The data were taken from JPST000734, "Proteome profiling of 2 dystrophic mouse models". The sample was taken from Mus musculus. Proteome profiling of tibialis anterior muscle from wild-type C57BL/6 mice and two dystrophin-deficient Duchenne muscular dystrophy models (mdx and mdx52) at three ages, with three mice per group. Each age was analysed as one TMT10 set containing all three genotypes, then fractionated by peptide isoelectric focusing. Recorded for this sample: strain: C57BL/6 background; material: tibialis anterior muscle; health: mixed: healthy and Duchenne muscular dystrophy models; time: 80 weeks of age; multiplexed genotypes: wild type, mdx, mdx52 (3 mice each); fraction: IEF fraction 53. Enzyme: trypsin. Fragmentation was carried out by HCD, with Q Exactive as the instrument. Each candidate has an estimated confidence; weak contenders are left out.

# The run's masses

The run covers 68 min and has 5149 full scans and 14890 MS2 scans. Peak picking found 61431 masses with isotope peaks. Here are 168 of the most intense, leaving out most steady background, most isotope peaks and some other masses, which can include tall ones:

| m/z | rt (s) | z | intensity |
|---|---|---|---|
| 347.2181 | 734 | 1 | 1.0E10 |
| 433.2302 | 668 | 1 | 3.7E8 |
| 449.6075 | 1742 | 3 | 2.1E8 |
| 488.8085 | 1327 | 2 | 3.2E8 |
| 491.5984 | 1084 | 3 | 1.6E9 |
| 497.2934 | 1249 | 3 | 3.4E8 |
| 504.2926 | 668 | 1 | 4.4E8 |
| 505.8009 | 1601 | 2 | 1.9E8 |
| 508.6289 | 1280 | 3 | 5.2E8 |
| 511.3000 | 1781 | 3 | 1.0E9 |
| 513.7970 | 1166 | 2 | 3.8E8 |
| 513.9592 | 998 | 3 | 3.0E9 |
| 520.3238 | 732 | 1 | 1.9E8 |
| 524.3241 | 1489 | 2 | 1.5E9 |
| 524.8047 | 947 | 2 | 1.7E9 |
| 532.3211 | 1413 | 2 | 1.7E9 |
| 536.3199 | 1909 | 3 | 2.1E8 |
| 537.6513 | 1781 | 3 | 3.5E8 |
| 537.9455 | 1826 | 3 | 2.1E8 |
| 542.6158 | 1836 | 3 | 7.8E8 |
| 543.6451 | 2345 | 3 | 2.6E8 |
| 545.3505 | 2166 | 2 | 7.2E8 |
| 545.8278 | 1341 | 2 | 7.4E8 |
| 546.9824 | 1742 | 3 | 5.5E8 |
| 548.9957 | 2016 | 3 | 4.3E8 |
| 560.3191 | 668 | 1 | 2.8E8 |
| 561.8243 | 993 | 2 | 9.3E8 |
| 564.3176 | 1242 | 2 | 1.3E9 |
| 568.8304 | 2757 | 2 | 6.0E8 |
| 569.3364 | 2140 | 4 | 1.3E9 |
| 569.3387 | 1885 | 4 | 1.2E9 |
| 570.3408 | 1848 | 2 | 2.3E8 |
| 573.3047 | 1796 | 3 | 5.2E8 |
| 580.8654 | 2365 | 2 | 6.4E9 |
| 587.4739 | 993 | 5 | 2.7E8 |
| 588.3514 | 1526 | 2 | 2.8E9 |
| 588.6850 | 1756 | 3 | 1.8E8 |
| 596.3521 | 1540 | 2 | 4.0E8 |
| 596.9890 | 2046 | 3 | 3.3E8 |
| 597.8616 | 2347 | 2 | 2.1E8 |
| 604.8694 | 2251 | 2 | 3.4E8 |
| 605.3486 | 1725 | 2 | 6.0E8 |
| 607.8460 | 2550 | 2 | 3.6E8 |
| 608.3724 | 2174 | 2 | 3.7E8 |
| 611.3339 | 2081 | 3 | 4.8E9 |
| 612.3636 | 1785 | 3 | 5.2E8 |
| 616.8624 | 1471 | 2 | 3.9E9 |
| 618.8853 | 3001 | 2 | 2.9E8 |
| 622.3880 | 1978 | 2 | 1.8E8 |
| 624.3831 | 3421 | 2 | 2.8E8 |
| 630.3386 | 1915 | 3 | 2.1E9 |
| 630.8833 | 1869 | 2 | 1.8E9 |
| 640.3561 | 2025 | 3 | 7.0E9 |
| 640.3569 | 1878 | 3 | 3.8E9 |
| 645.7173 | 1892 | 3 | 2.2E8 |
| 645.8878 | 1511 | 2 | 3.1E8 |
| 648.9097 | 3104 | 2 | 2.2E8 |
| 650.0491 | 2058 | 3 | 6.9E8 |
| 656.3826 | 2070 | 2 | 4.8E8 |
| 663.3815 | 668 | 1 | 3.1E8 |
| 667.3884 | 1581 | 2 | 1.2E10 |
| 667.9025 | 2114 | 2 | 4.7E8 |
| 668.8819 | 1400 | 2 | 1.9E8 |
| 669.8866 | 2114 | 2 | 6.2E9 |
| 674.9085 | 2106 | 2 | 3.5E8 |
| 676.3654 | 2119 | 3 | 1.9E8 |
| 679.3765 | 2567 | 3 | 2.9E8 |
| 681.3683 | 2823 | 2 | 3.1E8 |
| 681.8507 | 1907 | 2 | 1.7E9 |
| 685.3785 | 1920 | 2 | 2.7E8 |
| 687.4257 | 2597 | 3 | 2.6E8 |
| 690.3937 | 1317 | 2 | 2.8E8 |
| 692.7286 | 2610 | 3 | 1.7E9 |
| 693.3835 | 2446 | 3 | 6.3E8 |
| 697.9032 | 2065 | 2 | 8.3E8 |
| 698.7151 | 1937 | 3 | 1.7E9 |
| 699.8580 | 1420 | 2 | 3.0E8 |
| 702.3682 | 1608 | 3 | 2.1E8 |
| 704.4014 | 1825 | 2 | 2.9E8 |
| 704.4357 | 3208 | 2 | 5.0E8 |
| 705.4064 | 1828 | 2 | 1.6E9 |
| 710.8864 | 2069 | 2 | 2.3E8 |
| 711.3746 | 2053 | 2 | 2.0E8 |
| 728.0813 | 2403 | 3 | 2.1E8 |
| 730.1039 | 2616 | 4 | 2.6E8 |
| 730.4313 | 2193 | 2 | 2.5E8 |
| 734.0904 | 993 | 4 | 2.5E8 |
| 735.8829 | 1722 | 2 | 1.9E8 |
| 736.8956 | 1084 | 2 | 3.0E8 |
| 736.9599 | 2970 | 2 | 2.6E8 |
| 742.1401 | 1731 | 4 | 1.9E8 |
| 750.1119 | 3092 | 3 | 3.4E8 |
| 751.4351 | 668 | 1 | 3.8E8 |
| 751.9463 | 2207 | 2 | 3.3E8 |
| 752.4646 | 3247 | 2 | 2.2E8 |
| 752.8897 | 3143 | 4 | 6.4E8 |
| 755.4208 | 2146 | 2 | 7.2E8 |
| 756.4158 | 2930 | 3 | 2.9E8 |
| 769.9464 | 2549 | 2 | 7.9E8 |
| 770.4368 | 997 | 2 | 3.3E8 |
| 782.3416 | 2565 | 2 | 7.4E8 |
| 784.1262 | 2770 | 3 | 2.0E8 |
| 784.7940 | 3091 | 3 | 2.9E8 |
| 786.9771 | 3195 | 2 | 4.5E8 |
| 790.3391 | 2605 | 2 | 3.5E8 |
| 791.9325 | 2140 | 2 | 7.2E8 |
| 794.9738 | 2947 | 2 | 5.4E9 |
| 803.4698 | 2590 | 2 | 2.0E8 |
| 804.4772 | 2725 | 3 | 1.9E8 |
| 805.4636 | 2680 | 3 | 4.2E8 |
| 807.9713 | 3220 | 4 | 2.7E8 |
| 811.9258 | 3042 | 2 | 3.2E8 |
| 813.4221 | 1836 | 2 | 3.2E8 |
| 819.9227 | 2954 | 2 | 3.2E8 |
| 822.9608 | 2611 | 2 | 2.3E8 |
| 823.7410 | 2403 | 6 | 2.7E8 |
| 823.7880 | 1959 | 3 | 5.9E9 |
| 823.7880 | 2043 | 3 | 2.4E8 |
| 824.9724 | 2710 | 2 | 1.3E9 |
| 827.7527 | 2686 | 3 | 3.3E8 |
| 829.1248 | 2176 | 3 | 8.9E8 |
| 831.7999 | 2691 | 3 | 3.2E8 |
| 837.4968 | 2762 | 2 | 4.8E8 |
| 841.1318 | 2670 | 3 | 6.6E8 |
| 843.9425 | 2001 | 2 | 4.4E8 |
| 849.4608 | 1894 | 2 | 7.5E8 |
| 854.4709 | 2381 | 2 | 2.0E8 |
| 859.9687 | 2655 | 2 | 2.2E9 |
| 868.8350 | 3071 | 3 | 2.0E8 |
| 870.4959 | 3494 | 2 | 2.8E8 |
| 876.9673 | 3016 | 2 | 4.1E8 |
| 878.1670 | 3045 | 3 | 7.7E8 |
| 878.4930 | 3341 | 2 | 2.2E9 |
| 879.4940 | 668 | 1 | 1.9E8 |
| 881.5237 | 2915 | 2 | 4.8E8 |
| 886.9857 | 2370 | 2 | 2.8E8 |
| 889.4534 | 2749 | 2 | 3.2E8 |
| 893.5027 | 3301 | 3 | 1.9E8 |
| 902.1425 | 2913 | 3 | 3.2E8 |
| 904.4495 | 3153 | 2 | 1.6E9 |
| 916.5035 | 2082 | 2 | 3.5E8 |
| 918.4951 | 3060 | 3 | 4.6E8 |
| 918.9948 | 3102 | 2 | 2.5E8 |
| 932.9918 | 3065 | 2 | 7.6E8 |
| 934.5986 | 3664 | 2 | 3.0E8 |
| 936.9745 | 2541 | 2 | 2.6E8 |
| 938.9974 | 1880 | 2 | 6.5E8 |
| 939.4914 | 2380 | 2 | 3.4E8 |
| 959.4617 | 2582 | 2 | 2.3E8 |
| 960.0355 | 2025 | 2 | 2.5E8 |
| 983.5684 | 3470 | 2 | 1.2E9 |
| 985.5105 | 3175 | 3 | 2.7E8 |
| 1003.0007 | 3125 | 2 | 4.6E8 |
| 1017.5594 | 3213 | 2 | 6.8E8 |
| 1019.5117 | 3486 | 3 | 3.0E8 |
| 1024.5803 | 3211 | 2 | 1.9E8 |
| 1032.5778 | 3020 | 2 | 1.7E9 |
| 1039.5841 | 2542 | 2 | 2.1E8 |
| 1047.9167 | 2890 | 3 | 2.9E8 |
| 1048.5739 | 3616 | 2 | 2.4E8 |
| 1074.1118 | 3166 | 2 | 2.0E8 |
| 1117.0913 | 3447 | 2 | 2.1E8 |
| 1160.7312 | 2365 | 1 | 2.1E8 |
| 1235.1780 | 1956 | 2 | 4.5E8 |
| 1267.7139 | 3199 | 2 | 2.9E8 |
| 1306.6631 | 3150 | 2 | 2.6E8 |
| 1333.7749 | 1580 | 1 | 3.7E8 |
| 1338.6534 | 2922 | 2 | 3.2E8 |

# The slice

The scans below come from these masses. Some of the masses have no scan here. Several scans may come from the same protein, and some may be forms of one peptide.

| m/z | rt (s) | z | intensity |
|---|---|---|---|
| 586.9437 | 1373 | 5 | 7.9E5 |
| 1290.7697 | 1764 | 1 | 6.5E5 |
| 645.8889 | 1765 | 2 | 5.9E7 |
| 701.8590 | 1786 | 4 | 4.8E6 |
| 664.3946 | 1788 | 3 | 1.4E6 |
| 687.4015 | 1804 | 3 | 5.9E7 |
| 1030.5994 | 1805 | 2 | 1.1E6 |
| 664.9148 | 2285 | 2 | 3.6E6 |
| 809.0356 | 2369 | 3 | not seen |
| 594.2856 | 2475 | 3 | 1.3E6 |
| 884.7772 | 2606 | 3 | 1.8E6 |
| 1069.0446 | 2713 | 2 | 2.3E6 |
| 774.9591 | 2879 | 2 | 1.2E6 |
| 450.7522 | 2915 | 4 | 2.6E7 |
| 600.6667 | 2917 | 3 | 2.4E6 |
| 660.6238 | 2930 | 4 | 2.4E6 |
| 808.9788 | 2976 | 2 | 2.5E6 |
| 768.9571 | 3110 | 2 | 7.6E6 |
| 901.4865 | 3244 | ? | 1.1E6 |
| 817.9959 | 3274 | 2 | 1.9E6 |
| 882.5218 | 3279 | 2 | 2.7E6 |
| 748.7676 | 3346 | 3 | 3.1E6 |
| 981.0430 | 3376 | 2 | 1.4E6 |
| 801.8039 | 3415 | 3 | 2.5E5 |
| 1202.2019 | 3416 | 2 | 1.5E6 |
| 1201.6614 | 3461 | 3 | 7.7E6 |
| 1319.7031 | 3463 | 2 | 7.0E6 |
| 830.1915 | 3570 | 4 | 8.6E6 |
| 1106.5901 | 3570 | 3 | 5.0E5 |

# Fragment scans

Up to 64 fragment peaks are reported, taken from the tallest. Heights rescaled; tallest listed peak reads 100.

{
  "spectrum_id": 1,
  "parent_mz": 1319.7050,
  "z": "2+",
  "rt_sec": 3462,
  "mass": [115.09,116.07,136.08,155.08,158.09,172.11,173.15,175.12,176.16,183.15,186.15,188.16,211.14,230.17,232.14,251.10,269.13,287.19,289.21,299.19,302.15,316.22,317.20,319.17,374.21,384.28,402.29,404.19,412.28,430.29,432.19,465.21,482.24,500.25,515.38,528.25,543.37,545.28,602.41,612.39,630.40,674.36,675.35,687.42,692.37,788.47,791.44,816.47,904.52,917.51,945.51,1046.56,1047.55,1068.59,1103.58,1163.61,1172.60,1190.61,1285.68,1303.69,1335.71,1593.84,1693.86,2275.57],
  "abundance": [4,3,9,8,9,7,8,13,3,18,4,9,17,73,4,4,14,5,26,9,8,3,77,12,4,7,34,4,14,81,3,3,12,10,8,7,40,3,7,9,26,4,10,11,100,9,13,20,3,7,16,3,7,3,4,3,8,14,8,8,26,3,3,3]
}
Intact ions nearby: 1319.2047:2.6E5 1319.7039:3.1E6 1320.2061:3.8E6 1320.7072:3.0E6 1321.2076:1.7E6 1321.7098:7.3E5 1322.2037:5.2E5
Ion assignments: 175.12 -> y1, 232.14 -> y2, 319.17 -> y3, 482.24 -> y4, 692.37 -> y6, 791.44 -> y7, 904.52 -> y8, 1335.71 -> y12, 317.20 -> b1, 430.29 -> b2, 543.37 -> b3, 630.40 -> b4, 687.42 -> b5, 816.47 -> b6, 945.51 -> b7, 1046.56 -> b8, 1103.58 -> b9, 1190.61 -> b10, 1303.69 -> b11, 158.09 -> y1-NH3, 302.15 -> y3-NH3, 465.21 -> y4-NH3, 674.36 -> y6-H2O, 675.35 -> y6-NH3, 1163.61 -> y10-H2O, 412.28 -> b2-H2O, 612.39 -> b4-H2O, 1172.60 -> b10-H2O, 1285.68 -> b11-H2O, 289.21 -> a1, 402.29 -> a2, 515.38 -> a3, 602.41 -> a4, 788.47 -> a6, 917.51 -> a7, 155.08 -> internal PG, 183.15 -> internal LP-CO, 211.14 -> internal LP, 251.10 -> internal YS, 269.13 -> internal PGN, 374.21 -> internal PIY, 432.19 -> internal PGNY, 545.28 -> internal PGNYL, 136.08 -> Y immonium, 230.17 -> whole tag
Best hit: [+229.1629]-SLLSGEETGSLPGNYLVPIYSGR 99%

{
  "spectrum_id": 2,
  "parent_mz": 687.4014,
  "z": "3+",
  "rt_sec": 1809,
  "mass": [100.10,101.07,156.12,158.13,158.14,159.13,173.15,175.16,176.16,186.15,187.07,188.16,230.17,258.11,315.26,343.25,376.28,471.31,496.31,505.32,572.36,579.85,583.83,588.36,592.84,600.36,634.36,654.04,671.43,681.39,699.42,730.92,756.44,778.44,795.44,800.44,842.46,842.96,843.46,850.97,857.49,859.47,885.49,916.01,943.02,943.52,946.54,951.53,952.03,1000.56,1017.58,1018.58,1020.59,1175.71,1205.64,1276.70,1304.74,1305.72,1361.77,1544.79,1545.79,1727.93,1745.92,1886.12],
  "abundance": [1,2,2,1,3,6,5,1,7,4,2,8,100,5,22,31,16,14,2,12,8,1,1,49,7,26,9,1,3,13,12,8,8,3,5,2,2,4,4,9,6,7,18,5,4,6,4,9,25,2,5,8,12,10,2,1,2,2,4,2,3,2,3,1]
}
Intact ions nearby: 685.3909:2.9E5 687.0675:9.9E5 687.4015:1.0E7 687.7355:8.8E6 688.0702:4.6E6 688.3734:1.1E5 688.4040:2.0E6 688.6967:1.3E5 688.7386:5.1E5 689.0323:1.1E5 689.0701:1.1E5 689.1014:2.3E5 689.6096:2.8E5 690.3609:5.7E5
Ion assignments: 376.28 -> y1, 505.32 -> y2, 634.36 -> y3, 496.31 -> y4++, 1175.71 -> y6, 588.36 -> y6++, 1304.74 -> y7, 1361.77 -> y8, 681.39 -> y8++, 730.92 -> y9++, 795.44 -> y10++, 859.47 -> y11++, 343.25 -> b1, 471.31 -> b2, 600.36 -> b3, 699.42 -> b4, 756.44 -> b5, 885.49 -> b6, 778.44 -> b10++, 842.96 -> b11++, 850.97 -> y11-NH3++, 315.26 -> a1, 572.36 -> a3, 671.43 -> a4, 857.49 -> a6, 187.07 -> internal GE, 258.11 -> internal QE, 800.44 -> internal PSK[+229.1629]EE, 101.07 -> Q immonium, 230.17 -> whole tag, 843.46 -> b11++ isotope
Best hit: [+229.1629]-IQEVGEPSK[+229.1629]EEK[+229.1629] 99%

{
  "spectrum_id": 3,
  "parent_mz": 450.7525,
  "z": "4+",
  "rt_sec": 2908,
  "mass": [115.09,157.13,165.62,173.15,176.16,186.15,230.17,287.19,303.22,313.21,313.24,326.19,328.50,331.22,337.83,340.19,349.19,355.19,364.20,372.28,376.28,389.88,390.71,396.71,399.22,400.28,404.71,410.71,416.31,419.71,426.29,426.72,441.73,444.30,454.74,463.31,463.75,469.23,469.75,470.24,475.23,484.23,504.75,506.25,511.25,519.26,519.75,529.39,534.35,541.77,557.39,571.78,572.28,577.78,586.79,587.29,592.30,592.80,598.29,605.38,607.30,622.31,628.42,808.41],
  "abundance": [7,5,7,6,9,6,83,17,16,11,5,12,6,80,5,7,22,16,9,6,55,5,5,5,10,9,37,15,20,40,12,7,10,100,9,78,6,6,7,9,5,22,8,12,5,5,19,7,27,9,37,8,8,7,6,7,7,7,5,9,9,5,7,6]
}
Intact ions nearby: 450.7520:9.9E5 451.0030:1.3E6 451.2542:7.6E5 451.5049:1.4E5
Ion assignments: 376.28 -> y1, 463.31 -> y2, 534.35 -> y3, 605.38 -> y4, 586.79 -> y9++, 622.31 -> y10++, 331.22 -> b1, 444.30 -> b2, 557.39 -> b3, 628.42 -> b4, 577.78 -> y9-H2O++, 426.29 -> b2-H2O, 303.22 -> a1, 416.31 -> a2, 529.39 -> a3, 230.17 -> whole tag, 587.29 -> y9++ isotope
Best hit: [+229.1629]-TLLASEEAIAASK[+229.1629] and a calcium ion in place of two protons (+37.947 Da), position not fixed by the fragments 90%

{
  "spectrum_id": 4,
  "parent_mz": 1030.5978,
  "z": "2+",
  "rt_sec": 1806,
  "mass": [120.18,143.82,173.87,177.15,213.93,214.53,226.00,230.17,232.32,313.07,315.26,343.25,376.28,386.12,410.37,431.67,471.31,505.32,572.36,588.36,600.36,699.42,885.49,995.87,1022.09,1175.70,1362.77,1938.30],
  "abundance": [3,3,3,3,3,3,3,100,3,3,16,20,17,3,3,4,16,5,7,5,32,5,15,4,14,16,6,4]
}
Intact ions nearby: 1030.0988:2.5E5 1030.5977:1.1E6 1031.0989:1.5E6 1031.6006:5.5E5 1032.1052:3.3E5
Same neutral mass as scan 2, at another charge and at about the same time. The peaks in common include that scan's b2, b3, b4, b6, y1, y2, y6 and y6++.
Ion assignments: 376.28 -> y1, 505.32 -> y2, 1175.70 -> y6, 588.36 -> y6++, 343.25 -> b1, 471.31 -> b2, 600.36 -> b3, 699.42 -> b4, 885.49 -> b6, 315.26 -> a1, 572.36 -> a3, 1022.09 -> precursor-NH3++, 230.17 -> whole tag
Best hit: [+229.1629]-IQEVGEPSK[+229.1629]EEK[+229.1629] 99%

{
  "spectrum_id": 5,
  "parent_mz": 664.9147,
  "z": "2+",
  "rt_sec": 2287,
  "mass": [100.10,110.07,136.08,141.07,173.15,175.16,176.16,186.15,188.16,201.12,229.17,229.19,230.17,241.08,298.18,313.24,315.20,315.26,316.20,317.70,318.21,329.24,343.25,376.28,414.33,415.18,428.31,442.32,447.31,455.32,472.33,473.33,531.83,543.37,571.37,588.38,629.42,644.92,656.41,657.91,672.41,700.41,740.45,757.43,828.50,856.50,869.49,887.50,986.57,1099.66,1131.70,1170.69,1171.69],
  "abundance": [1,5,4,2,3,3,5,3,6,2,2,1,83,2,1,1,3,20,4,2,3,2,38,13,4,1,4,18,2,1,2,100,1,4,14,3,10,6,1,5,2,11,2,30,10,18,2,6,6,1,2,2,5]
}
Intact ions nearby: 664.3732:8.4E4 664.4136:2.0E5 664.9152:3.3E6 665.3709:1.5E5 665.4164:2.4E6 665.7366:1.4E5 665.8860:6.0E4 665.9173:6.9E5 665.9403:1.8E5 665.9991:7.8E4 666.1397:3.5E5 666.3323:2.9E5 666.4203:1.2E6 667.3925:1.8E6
Ion assignments: 376.28 -> y1, 473.33 -> y2, 629.42 -> y4, 887.50 -> y6, 986.57 -> y7, 343.25 -> b1, 442.32 -> b2, 571.37 -> b3, 700.41 -> b4, 757.43 -> b5, 856.50 -> b6, 455.32 -> y2-H2O, 740.45 -> y5-H2O, 869.49 -> y6-H2O, 315.26 -> a1, 414.33 -> a2, 543.37 -> a3, 672.41 -> a4, 828.50 -> a6, 656.41 -> precursor-NH3++, 415.18 -> internal VEEG, 230.17 -> whole tag
Best hit: [+229.1629]-LVEEGVPK[+229.1629] 99%

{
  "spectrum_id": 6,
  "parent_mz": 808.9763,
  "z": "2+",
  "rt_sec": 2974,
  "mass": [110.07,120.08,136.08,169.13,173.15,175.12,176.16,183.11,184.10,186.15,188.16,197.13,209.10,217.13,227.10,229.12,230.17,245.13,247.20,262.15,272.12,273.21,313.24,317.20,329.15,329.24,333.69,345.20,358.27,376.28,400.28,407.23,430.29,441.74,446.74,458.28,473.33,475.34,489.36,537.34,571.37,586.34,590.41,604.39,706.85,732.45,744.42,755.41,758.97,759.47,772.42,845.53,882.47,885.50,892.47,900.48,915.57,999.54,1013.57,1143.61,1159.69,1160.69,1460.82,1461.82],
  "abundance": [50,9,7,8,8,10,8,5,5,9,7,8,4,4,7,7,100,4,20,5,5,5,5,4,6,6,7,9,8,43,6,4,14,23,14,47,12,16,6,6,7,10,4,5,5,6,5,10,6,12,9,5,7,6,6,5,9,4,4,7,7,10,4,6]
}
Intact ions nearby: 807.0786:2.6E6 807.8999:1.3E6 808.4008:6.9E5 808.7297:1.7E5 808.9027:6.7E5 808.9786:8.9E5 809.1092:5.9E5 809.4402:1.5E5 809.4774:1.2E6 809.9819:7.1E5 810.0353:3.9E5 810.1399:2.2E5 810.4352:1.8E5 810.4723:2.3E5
Ion assignments: 376.28 -> y1, 475.34 -> y2, 604.39 -> y3, 732.45 -> y4, 845.53 -> y5, 458.28 -> b1, 586.34 -> b2, 772.42 -> b3, 885.50 -> b4, 1013.57 -> b5, 358.27 -> y1-H2O, 430.29 -> a1, 744.42 -> a3, 230.17 -> whole tag
Best hit: [+229.1629]-K[+100.0160]QWLQEVK[+229.1629] 90%

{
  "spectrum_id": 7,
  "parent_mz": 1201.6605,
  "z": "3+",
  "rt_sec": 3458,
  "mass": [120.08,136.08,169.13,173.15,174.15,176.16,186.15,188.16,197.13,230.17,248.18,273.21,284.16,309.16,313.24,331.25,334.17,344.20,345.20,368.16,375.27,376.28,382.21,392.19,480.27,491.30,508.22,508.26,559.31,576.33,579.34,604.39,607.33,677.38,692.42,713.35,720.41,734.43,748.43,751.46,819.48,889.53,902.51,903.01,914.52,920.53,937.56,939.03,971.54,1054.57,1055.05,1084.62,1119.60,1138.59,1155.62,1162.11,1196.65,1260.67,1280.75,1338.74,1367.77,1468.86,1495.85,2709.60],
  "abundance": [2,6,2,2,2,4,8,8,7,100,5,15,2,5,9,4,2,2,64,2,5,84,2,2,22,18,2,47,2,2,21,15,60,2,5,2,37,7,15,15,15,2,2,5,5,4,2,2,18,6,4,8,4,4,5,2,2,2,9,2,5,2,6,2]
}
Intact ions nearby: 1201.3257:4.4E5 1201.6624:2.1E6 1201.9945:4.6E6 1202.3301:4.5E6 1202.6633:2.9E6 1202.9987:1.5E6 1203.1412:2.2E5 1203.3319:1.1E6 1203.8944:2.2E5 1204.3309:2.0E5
Ion assignments: 376.28 -> y1, 491.30 -> y2, 604.39 -> y3, 751.46 -> y4, 914.52 -> y5, 971.54 -> y6, 1084.62 -> y7, 1280.75 -> y9, 1367.77 -> y10, 1054.57 -> y17++, 345.20 -> b1, 508.26 -> b2, 607.33 -> b3, 720.41 -> b4, 819.48 -> b5, 920.53 -> b6, 1138.59 -> b7, 1495.85 -> b8, 748.43 -> b8++, 902.51 -> b11++, 1162.11 -> b16++, 734.43 -> y4-NH3, 480.27 -> a2, 579.34 -> a3, 692.42 -> a4, 169.13 -> internal PV-CO, 197.13 -> internal PV, 284.16 -> internal SPV, 309.16 -> internal PPN, 334.17 -> internal IGY, 368.16 -> internal GYF, 576.33 -> internal W[+31.9898]K[+229.1629], 677.38 -> internal TW[+31.9898]K[+229.1629], 120.08 -> F immonium, 136.08 -> Y immonium, 230.17 -> whole tag
Best hit: [+229.1629]-DYVIVTW[+31.9898]K[+229.1629]PPNTTTESPVIGYFIDK[+229.1629] 90%

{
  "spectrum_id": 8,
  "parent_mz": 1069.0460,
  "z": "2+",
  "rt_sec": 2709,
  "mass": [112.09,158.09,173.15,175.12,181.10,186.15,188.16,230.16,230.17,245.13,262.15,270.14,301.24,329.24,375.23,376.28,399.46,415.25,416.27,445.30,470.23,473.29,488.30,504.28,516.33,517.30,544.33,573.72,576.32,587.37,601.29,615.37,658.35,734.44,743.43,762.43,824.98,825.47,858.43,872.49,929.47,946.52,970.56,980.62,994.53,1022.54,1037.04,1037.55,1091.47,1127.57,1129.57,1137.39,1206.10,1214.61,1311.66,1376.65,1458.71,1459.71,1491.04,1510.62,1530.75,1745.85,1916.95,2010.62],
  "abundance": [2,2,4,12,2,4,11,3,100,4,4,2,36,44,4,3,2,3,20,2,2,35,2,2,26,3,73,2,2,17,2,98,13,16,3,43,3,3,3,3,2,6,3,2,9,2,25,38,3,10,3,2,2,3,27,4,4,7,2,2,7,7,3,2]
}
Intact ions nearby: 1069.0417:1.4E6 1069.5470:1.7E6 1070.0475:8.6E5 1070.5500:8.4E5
Ion assignments: 175.12 -> y1, 262.15 -> y2, 375.23 -> y3, 504.28 -> y4, 329.24 -> b1, 416.27 -> b2, 473.29 -> b3, 544.33 -> b4, 615.37 -> b5, 762.43 -> b6, 946.52 -> b8, 158.09 -> y1-NH3, 245.13 -> y2-NH3, 658.35 -> y6-CH4SO, 858.43 -> y8-CH4SO, 929.47 -> y9-CH4SO, 1127.57 -> y11-CH4SO, 1214.61 -> y12-CH4SO, 1311.66 -> y13-CH4SO, 301.24 -> a1, 445.30 -> a3, 516.33 -> a4, 587.37 -> a5, 734.44 -> a6, 1037.04 -> precursor-CH4SO++, 270.14 -> internal PTA, 470.23 -> internal PTAAE, 112.09 -> R-NH3 immonium, 230.17 -> whole tag, 1037.55 -> precursor-CH4SO++ isotope
Best hit: [+229.1629]-VSGAAFPSPTAAEM[+15.9949]AEISR 99%

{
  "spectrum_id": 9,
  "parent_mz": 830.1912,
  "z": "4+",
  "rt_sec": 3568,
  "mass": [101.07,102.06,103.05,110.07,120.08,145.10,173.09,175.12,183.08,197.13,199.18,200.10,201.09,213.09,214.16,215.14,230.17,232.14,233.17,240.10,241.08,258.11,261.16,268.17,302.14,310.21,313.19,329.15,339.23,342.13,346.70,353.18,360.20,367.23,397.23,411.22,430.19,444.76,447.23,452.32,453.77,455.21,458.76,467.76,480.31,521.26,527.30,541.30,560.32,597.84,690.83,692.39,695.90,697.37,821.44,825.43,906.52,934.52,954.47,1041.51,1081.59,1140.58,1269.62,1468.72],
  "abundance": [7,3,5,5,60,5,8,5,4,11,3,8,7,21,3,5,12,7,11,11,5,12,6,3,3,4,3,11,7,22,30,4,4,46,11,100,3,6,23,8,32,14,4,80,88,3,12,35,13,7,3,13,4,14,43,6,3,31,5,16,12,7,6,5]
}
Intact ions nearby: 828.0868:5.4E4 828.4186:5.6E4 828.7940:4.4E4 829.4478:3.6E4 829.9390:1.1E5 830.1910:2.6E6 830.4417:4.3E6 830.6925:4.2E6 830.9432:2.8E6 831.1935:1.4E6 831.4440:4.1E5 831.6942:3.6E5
Ion assignments: 175.12 -> y1, 232.14 -> y2, 360.20 -> y3, 447.23 -> y4, 560.32 -> y5, 697.37 -> y6, 825.43 -> y7, 954.47 -> y8, 1041.51 -> y9, 521.26 -> y9++, 1140.58 -> y10, 1269.62 -> y11, 1468.72 -> y13, 367.23 -> b1, 480.31 -> b2, 692.39 -> b4, 346.70 -> b4++, 821.44 -> b5, 411.22 -> b5++, 934.52 -> b6, 467.76 -> b6++, 1081.59 -> b7, 541.30 -> b7++, 597.84 -> b8++, 690.83 -> y12-NH3++, 458.76 -> b6-H2O++, 695.90 -> b10-H2O++, 339.23 -> a1, 452.32 -> a2, 906.52 -> a6, 145.10 -> internal TA-CO, 173.09 -> internal TA, 183.08 -> internal AE-H2O, 197.13 -> internal LT-H2O, 200.10 -> internal AQ, 201.09 -> internal AE, 213.09 -> internal PD, 215.14 -> internal LT, 233.17 -> internal IF-CO, 240.10 -> internal EQ-H2O, 258.11 -> internal EQ, 261.16 -> internal IF, 302.14 -> internal TAE, 313.19 -> internal QIA, 329.15 -> internal AEQ, 342.13 -> internal PDE, 430.19 -> internal TAEQ, 455.21 -> internal IPDE, 101.07 -> Q immonium, 102.06 -> E immonium, 110.07 -> H immonium, 120.08 -> F immonium, 230.17 -> whole tag
Best hit: [+229.1629]-HIPDEIFLLTAEQIAQEVSEQHLSQGR 99%

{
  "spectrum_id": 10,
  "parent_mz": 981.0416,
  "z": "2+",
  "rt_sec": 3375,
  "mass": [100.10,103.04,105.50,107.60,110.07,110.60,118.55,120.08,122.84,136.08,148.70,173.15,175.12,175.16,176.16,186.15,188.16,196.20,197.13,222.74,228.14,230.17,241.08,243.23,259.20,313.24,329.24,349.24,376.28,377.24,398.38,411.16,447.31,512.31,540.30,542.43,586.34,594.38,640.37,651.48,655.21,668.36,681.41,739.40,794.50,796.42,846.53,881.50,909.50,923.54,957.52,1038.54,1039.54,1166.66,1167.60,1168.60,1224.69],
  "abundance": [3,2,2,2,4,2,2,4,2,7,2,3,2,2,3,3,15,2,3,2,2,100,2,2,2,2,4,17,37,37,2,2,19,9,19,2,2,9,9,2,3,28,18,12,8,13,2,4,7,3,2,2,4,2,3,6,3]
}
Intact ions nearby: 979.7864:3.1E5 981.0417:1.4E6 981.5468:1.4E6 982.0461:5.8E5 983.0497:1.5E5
Ion assignments: 376.28 -> y1, 447.31 -> y2, 594.38 -> y3, 681.41 -> y4, 794.50 -> y5, 923.54 -> y6, 377.24 -> b1, 540.30 -> b2, 668.36 -> b3, 739.40 -> b4, 796.42 -> b5, 909.50 -> b6, 1167.60 -> b8, 349.24 -> a1, 512.31 -> a2, 640.37 -> a3, 881.50 -> a6, 120.08 -> F immonium, 136.08 -> Y immonium, 230.17 -> whole tag
Best hit: [+229.1629]-FYQAGLEELSFAK[+229.1629] 99%

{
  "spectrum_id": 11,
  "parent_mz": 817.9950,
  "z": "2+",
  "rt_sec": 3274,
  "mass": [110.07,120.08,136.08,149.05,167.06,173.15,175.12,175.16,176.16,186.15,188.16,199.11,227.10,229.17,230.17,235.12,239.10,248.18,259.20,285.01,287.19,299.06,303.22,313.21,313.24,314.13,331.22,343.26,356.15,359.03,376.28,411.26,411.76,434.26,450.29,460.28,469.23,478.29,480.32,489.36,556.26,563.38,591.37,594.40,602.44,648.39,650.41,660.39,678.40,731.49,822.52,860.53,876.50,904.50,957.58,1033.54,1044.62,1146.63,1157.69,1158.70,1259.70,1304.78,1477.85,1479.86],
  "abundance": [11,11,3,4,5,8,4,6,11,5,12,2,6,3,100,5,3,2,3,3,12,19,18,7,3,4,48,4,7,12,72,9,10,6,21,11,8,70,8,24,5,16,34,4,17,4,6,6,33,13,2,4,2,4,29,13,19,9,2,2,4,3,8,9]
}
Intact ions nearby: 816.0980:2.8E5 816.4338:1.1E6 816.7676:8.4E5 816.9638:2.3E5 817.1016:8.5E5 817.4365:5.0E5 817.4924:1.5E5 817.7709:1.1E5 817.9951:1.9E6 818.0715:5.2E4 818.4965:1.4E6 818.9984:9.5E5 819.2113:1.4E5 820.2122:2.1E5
Ion assignments: 376.28 -> y1, 489.36 -> y2, 602.44 -> y3, 731.49 -> y4, 860.53 -> y5, 957.58 -> y6, 1044.62 -> y7, 1157.69 -> y8, 1304.78 -> y9, 331.22 -> b1, 478.29 -> b2, 591.37 -> b3, 678.40 -> b4, 904.50 -> b6, 1033.54 -> b7, 1146.63 -> b8, 1259.70 -> b9, 460.28 -> b2-H2O, 660.39 -> b4-H2O, 303.22 -> a1, 450.29 -> a2, 563.38 -> a3, 650.41 -> a4, 876.50 -> a6, 199.11 -> internal PE-CO, 227.10 -> internal PE, 314.13 -> internal SPE, 356.15 -> internal PEE, 469.23 -> internal PEEL, 120.08 -> F immonium, 230.17 -> whole tag, 1158.70 -> y8 isotope
Best hit: [+229.1629]-TFISPEELIK[+229.1629] 99%

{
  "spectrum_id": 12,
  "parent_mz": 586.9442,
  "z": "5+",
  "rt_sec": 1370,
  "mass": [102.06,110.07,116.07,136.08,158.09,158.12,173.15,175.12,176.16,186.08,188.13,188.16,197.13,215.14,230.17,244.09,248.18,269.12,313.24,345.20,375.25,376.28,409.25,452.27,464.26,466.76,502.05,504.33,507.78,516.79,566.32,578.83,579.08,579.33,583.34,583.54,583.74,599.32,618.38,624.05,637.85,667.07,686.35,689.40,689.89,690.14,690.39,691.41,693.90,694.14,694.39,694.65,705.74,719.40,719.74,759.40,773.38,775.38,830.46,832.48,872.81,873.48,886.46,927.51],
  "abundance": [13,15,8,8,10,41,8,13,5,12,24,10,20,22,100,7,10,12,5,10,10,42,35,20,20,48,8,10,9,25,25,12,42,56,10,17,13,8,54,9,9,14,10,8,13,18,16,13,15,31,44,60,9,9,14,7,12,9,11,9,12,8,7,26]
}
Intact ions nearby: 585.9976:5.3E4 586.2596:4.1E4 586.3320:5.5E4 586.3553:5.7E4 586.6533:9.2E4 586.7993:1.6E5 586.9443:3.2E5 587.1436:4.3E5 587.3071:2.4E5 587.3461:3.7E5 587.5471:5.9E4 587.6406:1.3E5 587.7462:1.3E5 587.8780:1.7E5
Ion assignments: 376.28 -> y1, 504.33 -> y2, 618.38 -> y3, 830.46 -> y5, 927.51 -> y6, 464.26 -> y6++, 624.05 -> y10+++, 667.07 -> y11+++, 345.20 -> b1, 409.25 -> b3++, 466.76 -> b4++, 583.34 -> precursor-H2O^5, 583.54 -> precursor-NH3^5, 102.06 -> E immonium, 230.17 -> whole tag, 583.74 -> precursor-NH3^5 isotope
Best hit: [+229.1629]-DK[+229.1629]DDEK[+229.1629]VEK[+229.1629]PPDNQK[+229.1629] 99%

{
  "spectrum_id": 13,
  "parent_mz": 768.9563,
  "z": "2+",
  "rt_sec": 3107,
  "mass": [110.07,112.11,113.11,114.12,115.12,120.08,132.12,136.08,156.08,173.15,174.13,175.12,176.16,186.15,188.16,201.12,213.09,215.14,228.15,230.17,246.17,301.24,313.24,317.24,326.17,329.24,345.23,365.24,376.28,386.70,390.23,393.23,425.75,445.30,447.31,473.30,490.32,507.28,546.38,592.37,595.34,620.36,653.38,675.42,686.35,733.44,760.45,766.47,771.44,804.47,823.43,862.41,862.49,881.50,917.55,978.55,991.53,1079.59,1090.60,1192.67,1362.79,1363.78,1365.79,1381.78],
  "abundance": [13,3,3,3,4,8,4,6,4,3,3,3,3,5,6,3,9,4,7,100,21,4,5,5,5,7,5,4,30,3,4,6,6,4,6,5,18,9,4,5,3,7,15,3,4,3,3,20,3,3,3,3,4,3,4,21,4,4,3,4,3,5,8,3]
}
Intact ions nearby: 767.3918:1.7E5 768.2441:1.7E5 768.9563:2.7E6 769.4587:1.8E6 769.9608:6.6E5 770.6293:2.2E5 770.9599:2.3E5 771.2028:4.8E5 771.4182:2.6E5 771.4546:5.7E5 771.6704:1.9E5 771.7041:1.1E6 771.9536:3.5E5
Ion assignments: 376.28 -> y1, 447.31 -> y2, 546.38 -> y3, 675.42 -> y4, 804.47 -> y5, 917.55 -> y6, 393.23 -> b1, 507.28 -> b2, 620.36 -> b3, 733.44 -> b4, 862.49 -> b5, 991.53 -> b6, 1090.60 -> b7, 365.24 -> a1, 592.37 -> a3, 760.45 -> precursor-NH3++, 136.08 -> Y immonium, 230.17 -> whole tag
Best hit: [+229.1629]-YNILEEVAK[+229.1629] 99%

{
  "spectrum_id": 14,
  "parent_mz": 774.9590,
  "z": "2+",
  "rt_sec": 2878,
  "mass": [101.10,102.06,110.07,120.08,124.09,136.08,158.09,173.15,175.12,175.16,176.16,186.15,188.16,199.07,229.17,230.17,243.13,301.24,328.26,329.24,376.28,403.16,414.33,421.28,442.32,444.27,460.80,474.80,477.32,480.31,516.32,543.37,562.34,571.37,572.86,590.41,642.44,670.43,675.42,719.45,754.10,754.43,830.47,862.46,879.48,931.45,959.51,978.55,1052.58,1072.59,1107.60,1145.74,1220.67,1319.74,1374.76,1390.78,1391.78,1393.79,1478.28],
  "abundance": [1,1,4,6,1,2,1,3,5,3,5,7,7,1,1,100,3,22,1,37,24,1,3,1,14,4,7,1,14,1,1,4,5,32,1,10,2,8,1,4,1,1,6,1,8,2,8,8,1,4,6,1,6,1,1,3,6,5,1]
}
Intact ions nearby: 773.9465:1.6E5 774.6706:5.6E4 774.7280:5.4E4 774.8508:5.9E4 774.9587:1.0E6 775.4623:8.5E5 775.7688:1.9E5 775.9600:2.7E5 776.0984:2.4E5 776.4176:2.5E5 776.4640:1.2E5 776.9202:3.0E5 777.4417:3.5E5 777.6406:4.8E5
Ion assignments: 376.28 -> y1, 477.32 -> y2, 590.41 -> y3, 719.45 -> y4, 879.48 -> y5, 978.55 -> y6, 1107.60 -> y7, 1220.67 -> y8, 329.24 -> b1, 442.32 -> b2, 571.37 -> b3, 670.43 -> b4, 830.47 -> b5, 959.51 -> b6, 1072.59 -> b7, 862.46 -> y5-NH3, 301.24 -> a1, 414.33 -> a2, 543.37 -> a3, 642.44 -> a4, 243.13 -> internal IE, 403.16 -> internal C[+57.0215]EL, 102.06 -> E immonium, 230.17 -> whole tag
Best hit: [+229.1629]-VIEVC[+57.0215]ELTK[+229.1629] 99%

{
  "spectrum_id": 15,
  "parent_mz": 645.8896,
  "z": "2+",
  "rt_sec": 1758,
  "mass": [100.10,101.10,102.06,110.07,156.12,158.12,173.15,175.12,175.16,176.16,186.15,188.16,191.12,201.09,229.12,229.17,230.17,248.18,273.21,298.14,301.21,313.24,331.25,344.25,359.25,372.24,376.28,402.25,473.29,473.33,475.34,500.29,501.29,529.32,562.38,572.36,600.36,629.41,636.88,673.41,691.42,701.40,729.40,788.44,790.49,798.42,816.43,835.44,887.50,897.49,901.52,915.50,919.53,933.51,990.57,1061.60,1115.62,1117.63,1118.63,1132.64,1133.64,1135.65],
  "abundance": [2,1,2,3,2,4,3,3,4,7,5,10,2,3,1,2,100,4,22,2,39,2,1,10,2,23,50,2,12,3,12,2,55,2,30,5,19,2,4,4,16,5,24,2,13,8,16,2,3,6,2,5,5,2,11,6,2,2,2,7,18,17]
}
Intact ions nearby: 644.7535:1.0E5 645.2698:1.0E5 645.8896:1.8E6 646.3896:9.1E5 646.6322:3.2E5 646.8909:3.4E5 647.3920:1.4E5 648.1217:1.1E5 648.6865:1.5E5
Ion assignments: 376.28 -> y1, 475.34 -> y2, 562.38 -> y3, 691.42 -> y4, 790.49 -> y5, 919.53 -> y6, 990.57 -> y7, 301.21 -> b1, 372.24 -> b2, 501.29 -> b3, 600.36 -> b4, 729.40 -> b5, 816.43 -> b6, 915.50 -> b7, 359.25 -> y1-NH3, 673.41 -> y4-H2O, 901.52 -> y6-H2O, 798.42 -> b6-H2O, 897.49 -> b7-H2O, 273.21 -> a1, 344.25 -> a2, 473.29 -> a3, 572.36 -> a4, 701.40 -> a5, 788.44 -> a6, 887.50 -> a7, 636.88 -> precursor-H2O++, 201.09 -> internal AE, 229.12 -> internal EV, 102.06 -> E immonium, 230.17 -> whole tag
Best hit: [+229.1629]-AAEVESVK[+229.1629] 99%

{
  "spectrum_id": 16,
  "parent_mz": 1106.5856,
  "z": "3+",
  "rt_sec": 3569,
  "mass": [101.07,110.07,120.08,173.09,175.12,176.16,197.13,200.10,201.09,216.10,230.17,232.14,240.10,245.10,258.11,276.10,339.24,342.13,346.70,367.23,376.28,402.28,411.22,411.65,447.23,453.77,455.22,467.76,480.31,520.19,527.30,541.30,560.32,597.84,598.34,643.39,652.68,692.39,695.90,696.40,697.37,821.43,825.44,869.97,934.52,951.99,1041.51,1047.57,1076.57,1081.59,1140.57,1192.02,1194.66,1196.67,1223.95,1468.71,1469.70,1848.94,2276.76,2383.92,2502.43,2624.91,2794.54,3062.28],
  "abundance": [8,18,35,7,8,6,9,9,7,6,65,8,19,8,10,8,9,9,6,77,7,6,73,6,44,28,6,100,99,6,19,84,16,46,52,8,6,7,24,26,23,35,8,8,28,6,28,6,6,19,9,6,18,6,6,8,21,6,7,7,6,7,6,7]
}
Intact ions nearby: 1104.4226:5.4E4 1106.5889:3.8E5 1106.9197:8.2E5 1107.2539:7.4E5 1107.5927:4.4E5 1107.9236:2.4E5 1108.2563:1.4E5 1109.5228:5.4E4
Same neutral mass as scan 9, in a different charge state and at about the same time. The peaks in common include scan 9's y2, y4, y5, y6, y7, y9, y10 and y13.
Ion assignments: 175.12 -> y1, 232.14 -> y2, 447.23 -> y4, 560.32 -> y5, 697.37 -> y6, 825.44 -> y7, 1041.51 -> y9, 1140.57 -> y10, 1468.71 -> y13, 367.23 -> b1, 480.31 -> b2, 692.39 -> b4, 346.70 -> b4++, 821.43 -> b5, 411.22 -> b5++, 934.52 -> b6, 467.76 -> b6++, 1081.59 -> b7, 541.30 -> b7++, 1194.66 -> b8, 597.84 -> b8++, 695.90 -> b10-H2O++, 339.24 -> a1, 173.09 -> internal TA, 200.10 -> internal AQ, 201.09 -> internal AE, 216.10 -> internal SQ, 240.10 -> internal EQ-H2O, 258.11 -> internal EQ, 342.13 -> internal PDE, 455.22 -> internal IPDE, 101.07 -> Q immonium, 110.07 -> H immonium, 120.08 -> F immonium, 230.17 -> whole tag, 598.34 -> b8++ isotope, 696.40 -> b10-H2O++ isotope
Best hit: [+229.1629]-HIPDEIFLLTAEQIAQEVSEQHLSQGR 99%

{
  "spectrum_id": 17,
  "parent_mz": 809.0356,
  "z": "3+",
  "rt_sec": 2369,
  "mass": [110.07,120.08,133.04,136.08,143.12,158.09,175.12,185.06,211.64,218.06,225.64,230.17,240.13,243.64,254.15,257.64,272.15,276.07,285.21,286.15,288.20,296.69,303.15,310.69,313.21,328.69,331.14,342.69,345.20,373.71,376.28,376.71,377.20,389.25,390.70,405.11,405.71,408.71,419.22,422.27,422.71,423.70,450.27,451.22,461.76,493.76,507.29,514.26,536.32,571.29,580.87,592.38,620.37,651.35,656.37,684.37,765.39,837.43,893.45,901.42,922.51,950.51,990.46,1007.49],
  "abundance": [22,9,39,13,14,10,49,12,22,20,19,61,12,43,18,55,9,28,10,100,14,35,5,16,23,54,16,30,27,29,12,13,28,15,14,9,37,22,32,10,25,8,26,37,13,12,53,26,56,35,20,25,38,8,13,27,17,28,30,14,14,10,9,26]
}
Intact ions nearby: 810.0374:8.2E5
Ion assignments: 175.12 -> y1, 288.20 -> y2, 389.25 -> y3, 536.32 -> y4, 651.35 -> y5, 765.39 -> y6, 893.45 -> y8, 1007.49 -> y9, 377.20 -> b1, 514.26 -> b2, 257.64 -> b2++, 571.29 -> b3, 286.15 -> b3++, 684.37 -> b4, 342.69 -> b4++, 422.71 -> b5++, 901.42 -> b6, 451.22 -> b6++, 158.09 -> y1-NH3, 990.46 -> y9-NH3, 450.27 -> b2-CH4SO, 507.29 -> b3-CH4SO, 620.37 -> b4-CH4SO, 837.43 -> b6-CH4SO, 950.51 -> b7-CH4SO, 656.37 -> a4, 218.06 -> internal C[+57.0215]G, 276.07 -> internal C[+57.0215]D, 331.14 -> internal GLC[+57.0215], 405.11 -> internal C[+57.0215]DE, 110.07 -> H immonium, 120.08 -> F immonium, 133.04 -> C(cam) immonium, 230.17 -> whole tag
Best hit: [+229.1629]-M[+15.9949]HGLC[+57.0215]GIC[+57.0215]DENGANDFTLR 99%

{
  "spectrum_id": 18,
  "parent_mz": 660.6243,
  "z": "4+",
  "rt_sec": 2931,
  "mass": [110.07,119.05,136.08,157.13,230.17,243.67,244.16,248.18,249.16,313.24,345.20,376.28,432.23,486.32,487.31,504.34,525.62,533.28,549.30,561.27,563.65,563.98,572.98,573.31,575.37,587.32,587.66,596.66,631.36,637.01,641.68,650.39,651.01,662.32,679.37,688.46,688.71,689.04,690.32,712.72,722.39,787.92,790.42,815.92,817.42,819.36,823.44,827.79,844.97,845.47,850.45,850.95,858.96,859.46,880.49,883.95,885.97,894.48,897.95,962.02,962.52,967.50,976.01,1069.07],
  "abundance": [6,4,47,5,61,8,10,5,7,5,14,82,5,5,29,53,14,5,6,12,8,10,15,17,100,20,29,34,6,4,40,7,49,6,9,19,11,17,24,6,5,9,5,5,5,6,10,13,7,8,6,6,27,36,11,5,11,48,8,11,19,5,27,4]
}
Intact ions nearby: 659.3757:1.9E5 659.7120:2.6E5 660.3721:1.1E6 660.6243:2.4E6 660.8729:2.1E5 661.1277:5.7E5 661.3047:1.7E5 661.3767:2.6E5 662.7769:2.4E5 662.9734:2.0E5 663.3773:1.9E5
Ion assignments: 376.28 -> y1, 504.34 -> y2, 575.37 -> y3, 688.46 -> y4, 650.39 -> y13+++, 345.20 -> b1, 432.23 -> b2, 561.27 -> b3, 690.32 -> b4, 819.36 -> b5, 787.92 -> b9++, 525.62 -> b9+++, 823.44 -> b10++, 549.30 -> b10+++, 858.96 -> b11++, 572.98 -> b11+++, 894.48 -> b12++, 596.66 -> b12+++, 976.01 -> b13++, 651.01 -> b13+++, 688.71 -> b14+++, 486.32 -> y2-H2O, 487.31 -> y2-NH3, 244.16 -> y2-NH3++, 850.45 -> b11-NH3++, 885.97 -> b12-NH3++, 967.50 -> b13-NH3++, 533.28 -> a3, 662.32 -> a4, 136.08 -> Y immonium, 230.17 -> whole tag, 573.31 -> b11+++ isotope, 689.04 -> b14+++ isotope, 850.95 -> b11-NH3++ isotope, 859.46 -> b11++ isotope
Best hit: [+229.1629]-DSEEERIK[+229.1629]EAAAYIAQK[+229.1629] picked at isotope +1 99%

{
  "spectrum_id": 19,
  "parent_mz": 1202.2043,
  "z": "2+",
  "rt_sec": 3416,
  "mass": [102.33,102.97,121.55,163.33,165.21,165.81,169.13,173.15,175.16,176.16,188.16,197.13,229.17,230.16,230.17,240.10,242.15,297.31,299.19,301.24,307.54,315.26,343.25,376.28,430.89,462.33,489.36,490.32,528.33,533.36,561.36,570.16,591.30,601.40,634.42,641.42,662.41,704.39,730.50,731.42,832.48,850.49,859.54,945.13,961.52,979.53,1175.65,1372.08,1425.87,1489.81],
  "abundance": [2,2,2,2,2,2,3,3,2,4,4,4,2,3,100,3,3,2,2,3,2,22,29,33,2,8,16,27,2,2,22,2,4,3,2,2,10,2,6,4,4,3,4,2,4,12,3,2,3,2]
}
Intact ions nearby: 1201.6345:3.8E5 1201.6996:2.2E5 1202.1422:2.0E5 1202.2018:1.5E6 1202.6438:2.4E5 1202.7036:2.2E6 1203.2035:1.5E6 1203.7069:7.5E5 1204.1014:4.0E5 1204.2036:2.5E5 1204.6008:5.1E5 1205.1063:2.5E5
Ion assignments: 376.28 -> y1, 489.36 -> y2, 730.50 -> y4, 859.54 -> y5, 343.25 -> b1, 490.32 -> b2, 561.36 -> b3, 662.41 -> b4, 850.49 -> b6, 979.53 -> b7, 1175.65 -> b9, 731.42 -> b5-H2O, 832.48 -> b6-H2O, 961.52 -> b7-H2O, 315.26 -> a1, 462.33 -> a2, 533.36 -> a3, 169.13 -> internal PV-CO, 197.13 -> internal PV, 242.15 -> internal LQ, 230.17 -> whole tag
Best hit: [+229.1629]-IFATSTEPVLQQELQLK[+229.1629] 99%

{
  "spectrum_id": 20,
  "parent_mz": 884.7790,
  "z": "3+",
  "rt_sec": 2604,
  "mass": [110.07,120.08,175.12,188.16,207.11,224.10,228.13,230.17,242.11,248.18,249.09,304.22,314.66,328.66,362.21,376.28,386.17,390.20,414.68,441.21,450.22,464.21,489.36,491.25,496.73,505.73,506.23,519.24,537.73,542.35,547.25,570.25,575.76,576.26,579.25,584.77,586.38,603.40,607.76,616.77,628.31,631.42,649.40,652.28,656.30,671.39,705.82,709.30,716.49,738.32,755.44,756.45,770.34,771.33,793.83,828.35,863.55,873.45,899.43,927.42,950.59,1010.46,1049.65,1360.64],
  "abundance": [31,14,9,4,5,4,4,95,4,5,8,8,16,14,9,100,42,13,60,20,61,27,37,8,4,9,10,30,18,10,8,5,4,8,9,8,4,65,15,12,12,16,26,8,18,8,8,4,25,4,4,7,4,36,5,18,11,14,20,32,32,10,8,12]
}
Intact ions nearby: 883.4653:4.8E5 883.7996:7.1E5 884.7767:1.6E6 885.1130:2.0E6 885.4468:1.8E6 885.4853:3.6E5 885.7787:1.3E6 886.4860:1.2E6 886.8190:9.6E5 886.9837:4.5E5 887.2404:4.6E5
Ion assignments: 376.28 -> y1, 489.36 -> y2, 603.40 -> y3, 716.49 -> y4, 863.55 -> y5, 950.59 -> y6, 1049.65 -> y7, 390.20 -> b1, 519.24 -> b2, 656.30 -> b3, 328.66 -> b3++, 771.33 -> b4, 386.17 -> b4++, 828.35 -> b5, 414.68 -> b5++, 927.42 -> b6, 464.21 -> b6++, 537.73 -> b7++, 616.77 -> b9++, 652.28 -> b10++, 709.30 -> b11++, 586.38 -> y3-NH3, 1010.46 -> b7-CH4SO, 579.25 -> b8-H2O++, 607.76 -> b9-H2O++, 793.83 -> b13-NH3++, 362.21 -> a1, 491.25 -> a2, 628.31 -> a3, 899.43 -> a6, 228.13 -> internal IN, 249.09 -> internal M[+15.9949]T, 110.07 -> H immonium, 120.08 -> F immonium, 230.17 -> whole tag
Best hit: [+229.1629]-C[+57.0215]EHDGVM[+15.9949]TGANGEVSFINIK[+229.1629] 99%

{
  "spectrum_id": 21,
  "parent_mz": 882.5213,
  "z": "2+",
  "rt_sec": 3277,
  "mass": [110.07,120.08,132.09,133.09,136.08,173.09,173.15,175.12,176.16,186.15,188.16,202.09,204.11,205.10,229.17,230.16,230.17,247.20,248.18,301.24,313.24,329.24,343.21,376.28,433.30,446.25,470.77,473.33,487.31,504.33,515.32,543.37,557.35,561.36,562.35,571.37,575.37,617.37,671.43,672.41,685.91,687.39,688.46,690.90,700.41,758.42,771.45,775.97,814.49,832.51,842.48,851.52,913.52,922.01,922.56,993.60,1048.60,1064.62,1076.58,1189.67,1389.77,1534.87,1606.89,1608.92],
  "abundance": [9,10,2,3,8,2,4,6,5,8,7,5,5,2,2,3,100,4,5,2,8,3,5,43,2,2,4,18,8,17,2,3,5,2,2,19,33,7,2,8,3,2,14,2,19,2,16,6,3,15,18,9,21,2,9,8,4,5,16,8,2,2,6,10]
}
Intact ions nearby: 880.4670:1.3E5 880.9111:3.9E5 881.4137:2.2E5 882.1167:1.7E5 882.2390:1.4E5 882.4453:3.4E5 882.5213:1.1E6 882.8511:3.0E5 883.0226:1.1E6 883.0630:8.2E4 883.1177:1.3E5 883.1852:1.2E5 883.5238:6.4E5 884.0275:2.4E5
Ion assignments: 376.28 -> y1, 504.33 -> y2, 575.37 -> y3, 688.46 -> y4, 851.52 -> y5, 922.56 -> y6, 993.60 -> y7, 1064.62 -> y8, 571.37 -> b2, 700.41 -> b3, 771.45 -> b4, 842.48 -> b5, 913.52 -> b6, 1076.58 -> b7, 1189.67 -> b8, 487.31 -> y2-NH3, 671.43 -> y4-NH3, 543.37 -> a2, 672.41 -> a3, 814.49 -> a5, 1048.60 -> a7, 136.08 -> Y immonium, 230.17 -> whole tag
Best hit: [+229.1629]-IK[+100.0160]EAAAYIAQK[+229.1629] 90%

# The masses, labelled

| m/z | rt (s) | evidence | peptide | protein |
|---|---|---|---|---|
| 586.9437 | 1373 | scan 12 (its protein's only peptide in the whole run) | [+229.1629]-DK[+229.1629]DDEK[+229.1629]VEK[+229.1629]PPDNQK[+229.1629] | Thoc2 (rests on one peptide) |
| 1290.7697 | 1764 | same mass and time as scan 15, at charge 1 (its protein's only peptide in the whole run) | [+229.1629]-AAEVESVK[+229.1629] | Map4 (rests on one peptide) |
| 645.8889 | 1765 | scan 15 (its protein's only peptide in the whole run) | [+229.1629]-AAEVESVK[+229.1629] | Map4 (rests on one peptide) |
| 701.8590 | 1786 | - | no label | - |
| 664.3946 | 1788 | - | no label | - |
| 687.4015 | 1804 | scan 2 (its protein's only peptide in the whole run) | [+229.1629]-IQEVGEPSK[+229.1629]EEK[+229.1629] | Sec62 (rests on one peptide) |
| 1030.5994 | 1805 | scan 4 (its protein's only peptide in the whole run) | [+229.1629]-IQEVGEPSK[+229.1629]EEK[+229.1629] | Sec62 (rests on one peptide) |
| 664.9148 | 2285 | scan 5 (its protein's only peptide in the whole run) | [+229.1629]-LVEEGVPK[+229.1629] | Slc33a1 (rests on one peptide) |
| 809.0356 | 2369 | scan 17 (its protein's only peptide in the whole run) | [+229.1629]-M[+15.9949]HGLC[+57.0215]GIC[+57.0215]DENGANDFTLR | Vwf (rests on one peptide) |
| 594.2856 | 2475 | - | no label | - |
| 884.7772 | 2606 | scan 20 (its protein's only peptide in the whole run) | [+229.1629]-C[+57.0215]EHDGVM[+15.9949]TGANGEVSFINIK[+229.1629] | Eif3d (rests on one peptide) |
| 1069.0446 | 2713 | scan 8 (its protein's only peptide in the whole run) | [+229.1629]-VSGAAFPSPTAAEM[+15.9949]AEISR | Mff (rests on one peptide) |
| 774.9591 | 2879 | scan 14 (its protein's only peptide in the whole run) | [+229.1629]-VIEVC[+57.0215]ELTK[+229.1629] | Phaf1 (rests on one peptide) |
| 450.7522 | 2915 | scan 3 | [+229.1629]-TLLASEEAIAASK[+229.1629] and a calcium ion in place of two protons (+37.947 Da), position not fixed by the fragments | Myom1 |
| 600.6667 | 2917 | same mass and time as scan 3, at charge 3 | [+229.1629]-TLLASEEAIAASK[+229.1629] with a calcium ion in place of two protons (+37.947 Da) (unlocalised) | Myom1 |
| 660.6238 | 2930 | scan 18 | [+229.1629]-DSEEERIK[+229.1629]EAAAYIAQK[+229.1629] picked at isotope +1 | Myom1 |
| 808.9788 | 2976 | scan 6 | [+229.1629]-K[+100.0160]QWLQEVK[+229.1629] | Got2 |
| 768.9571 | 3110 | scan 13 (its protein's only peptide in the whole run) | [+229.1629]-YNILEEVAK[+229.1629] | Nos1 (rests on one peptide) |
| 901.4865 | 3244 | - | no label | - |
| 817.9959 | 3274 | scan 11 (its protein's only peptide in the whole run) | [+229.1629]-TFISPEELIK[+229.1629] | Rapgef1 (rests on one peptide) |
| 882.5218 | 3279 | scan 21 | [+229.1629]-IK[+100.0160]EAAAYIAQK[+229.1629] | Myom1 |
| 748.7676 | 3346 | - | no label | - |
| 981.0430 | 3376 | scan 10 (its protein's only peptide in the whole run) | [+229.1629]-FYQAGLEELSFAK[+229.1629] | Serpinb8 (rests on one peptide) |
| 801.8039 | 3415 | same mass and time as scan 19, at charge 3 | [+229.1629]-IFATSTEPVLQQELQLK[+229.1629] | Mycbp2 |
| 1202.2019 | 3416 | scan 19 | [+229.1629]-IFATSTEPVLQQELQLK[+229.1629] | Mycbp2 |
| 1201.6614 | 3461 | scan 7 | [+229.1629]-DYVIVTW[+31.9898]K[+229.1629]PPNTTTESPVIGYFIDK[+229.1629] | Myom2 |
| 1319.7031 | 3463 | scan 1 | [+229.1629]-SLLSGEETGSLPGNYLVPIYSGR | Myom1 |
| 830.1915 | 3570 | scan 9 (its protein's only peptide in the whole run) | [+229.1629]-HIPDEIFLLTAEQIAQEVSEQHLSQGR | Me3 (rests on one peptide) |
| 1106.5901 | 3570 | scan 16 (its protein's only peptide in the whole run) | [+229.1629]-HIPDEIFLLTAEQIAQEVSEQHLSQGR | Me3 (rests on one peptide) |

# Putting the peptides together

- Scans 1, 3, 18 and 21: 4 peptides of Myomesin-1 (Myom1, Q62234). These scans cover residues 133-155 and 164-193 of its 1667 residues.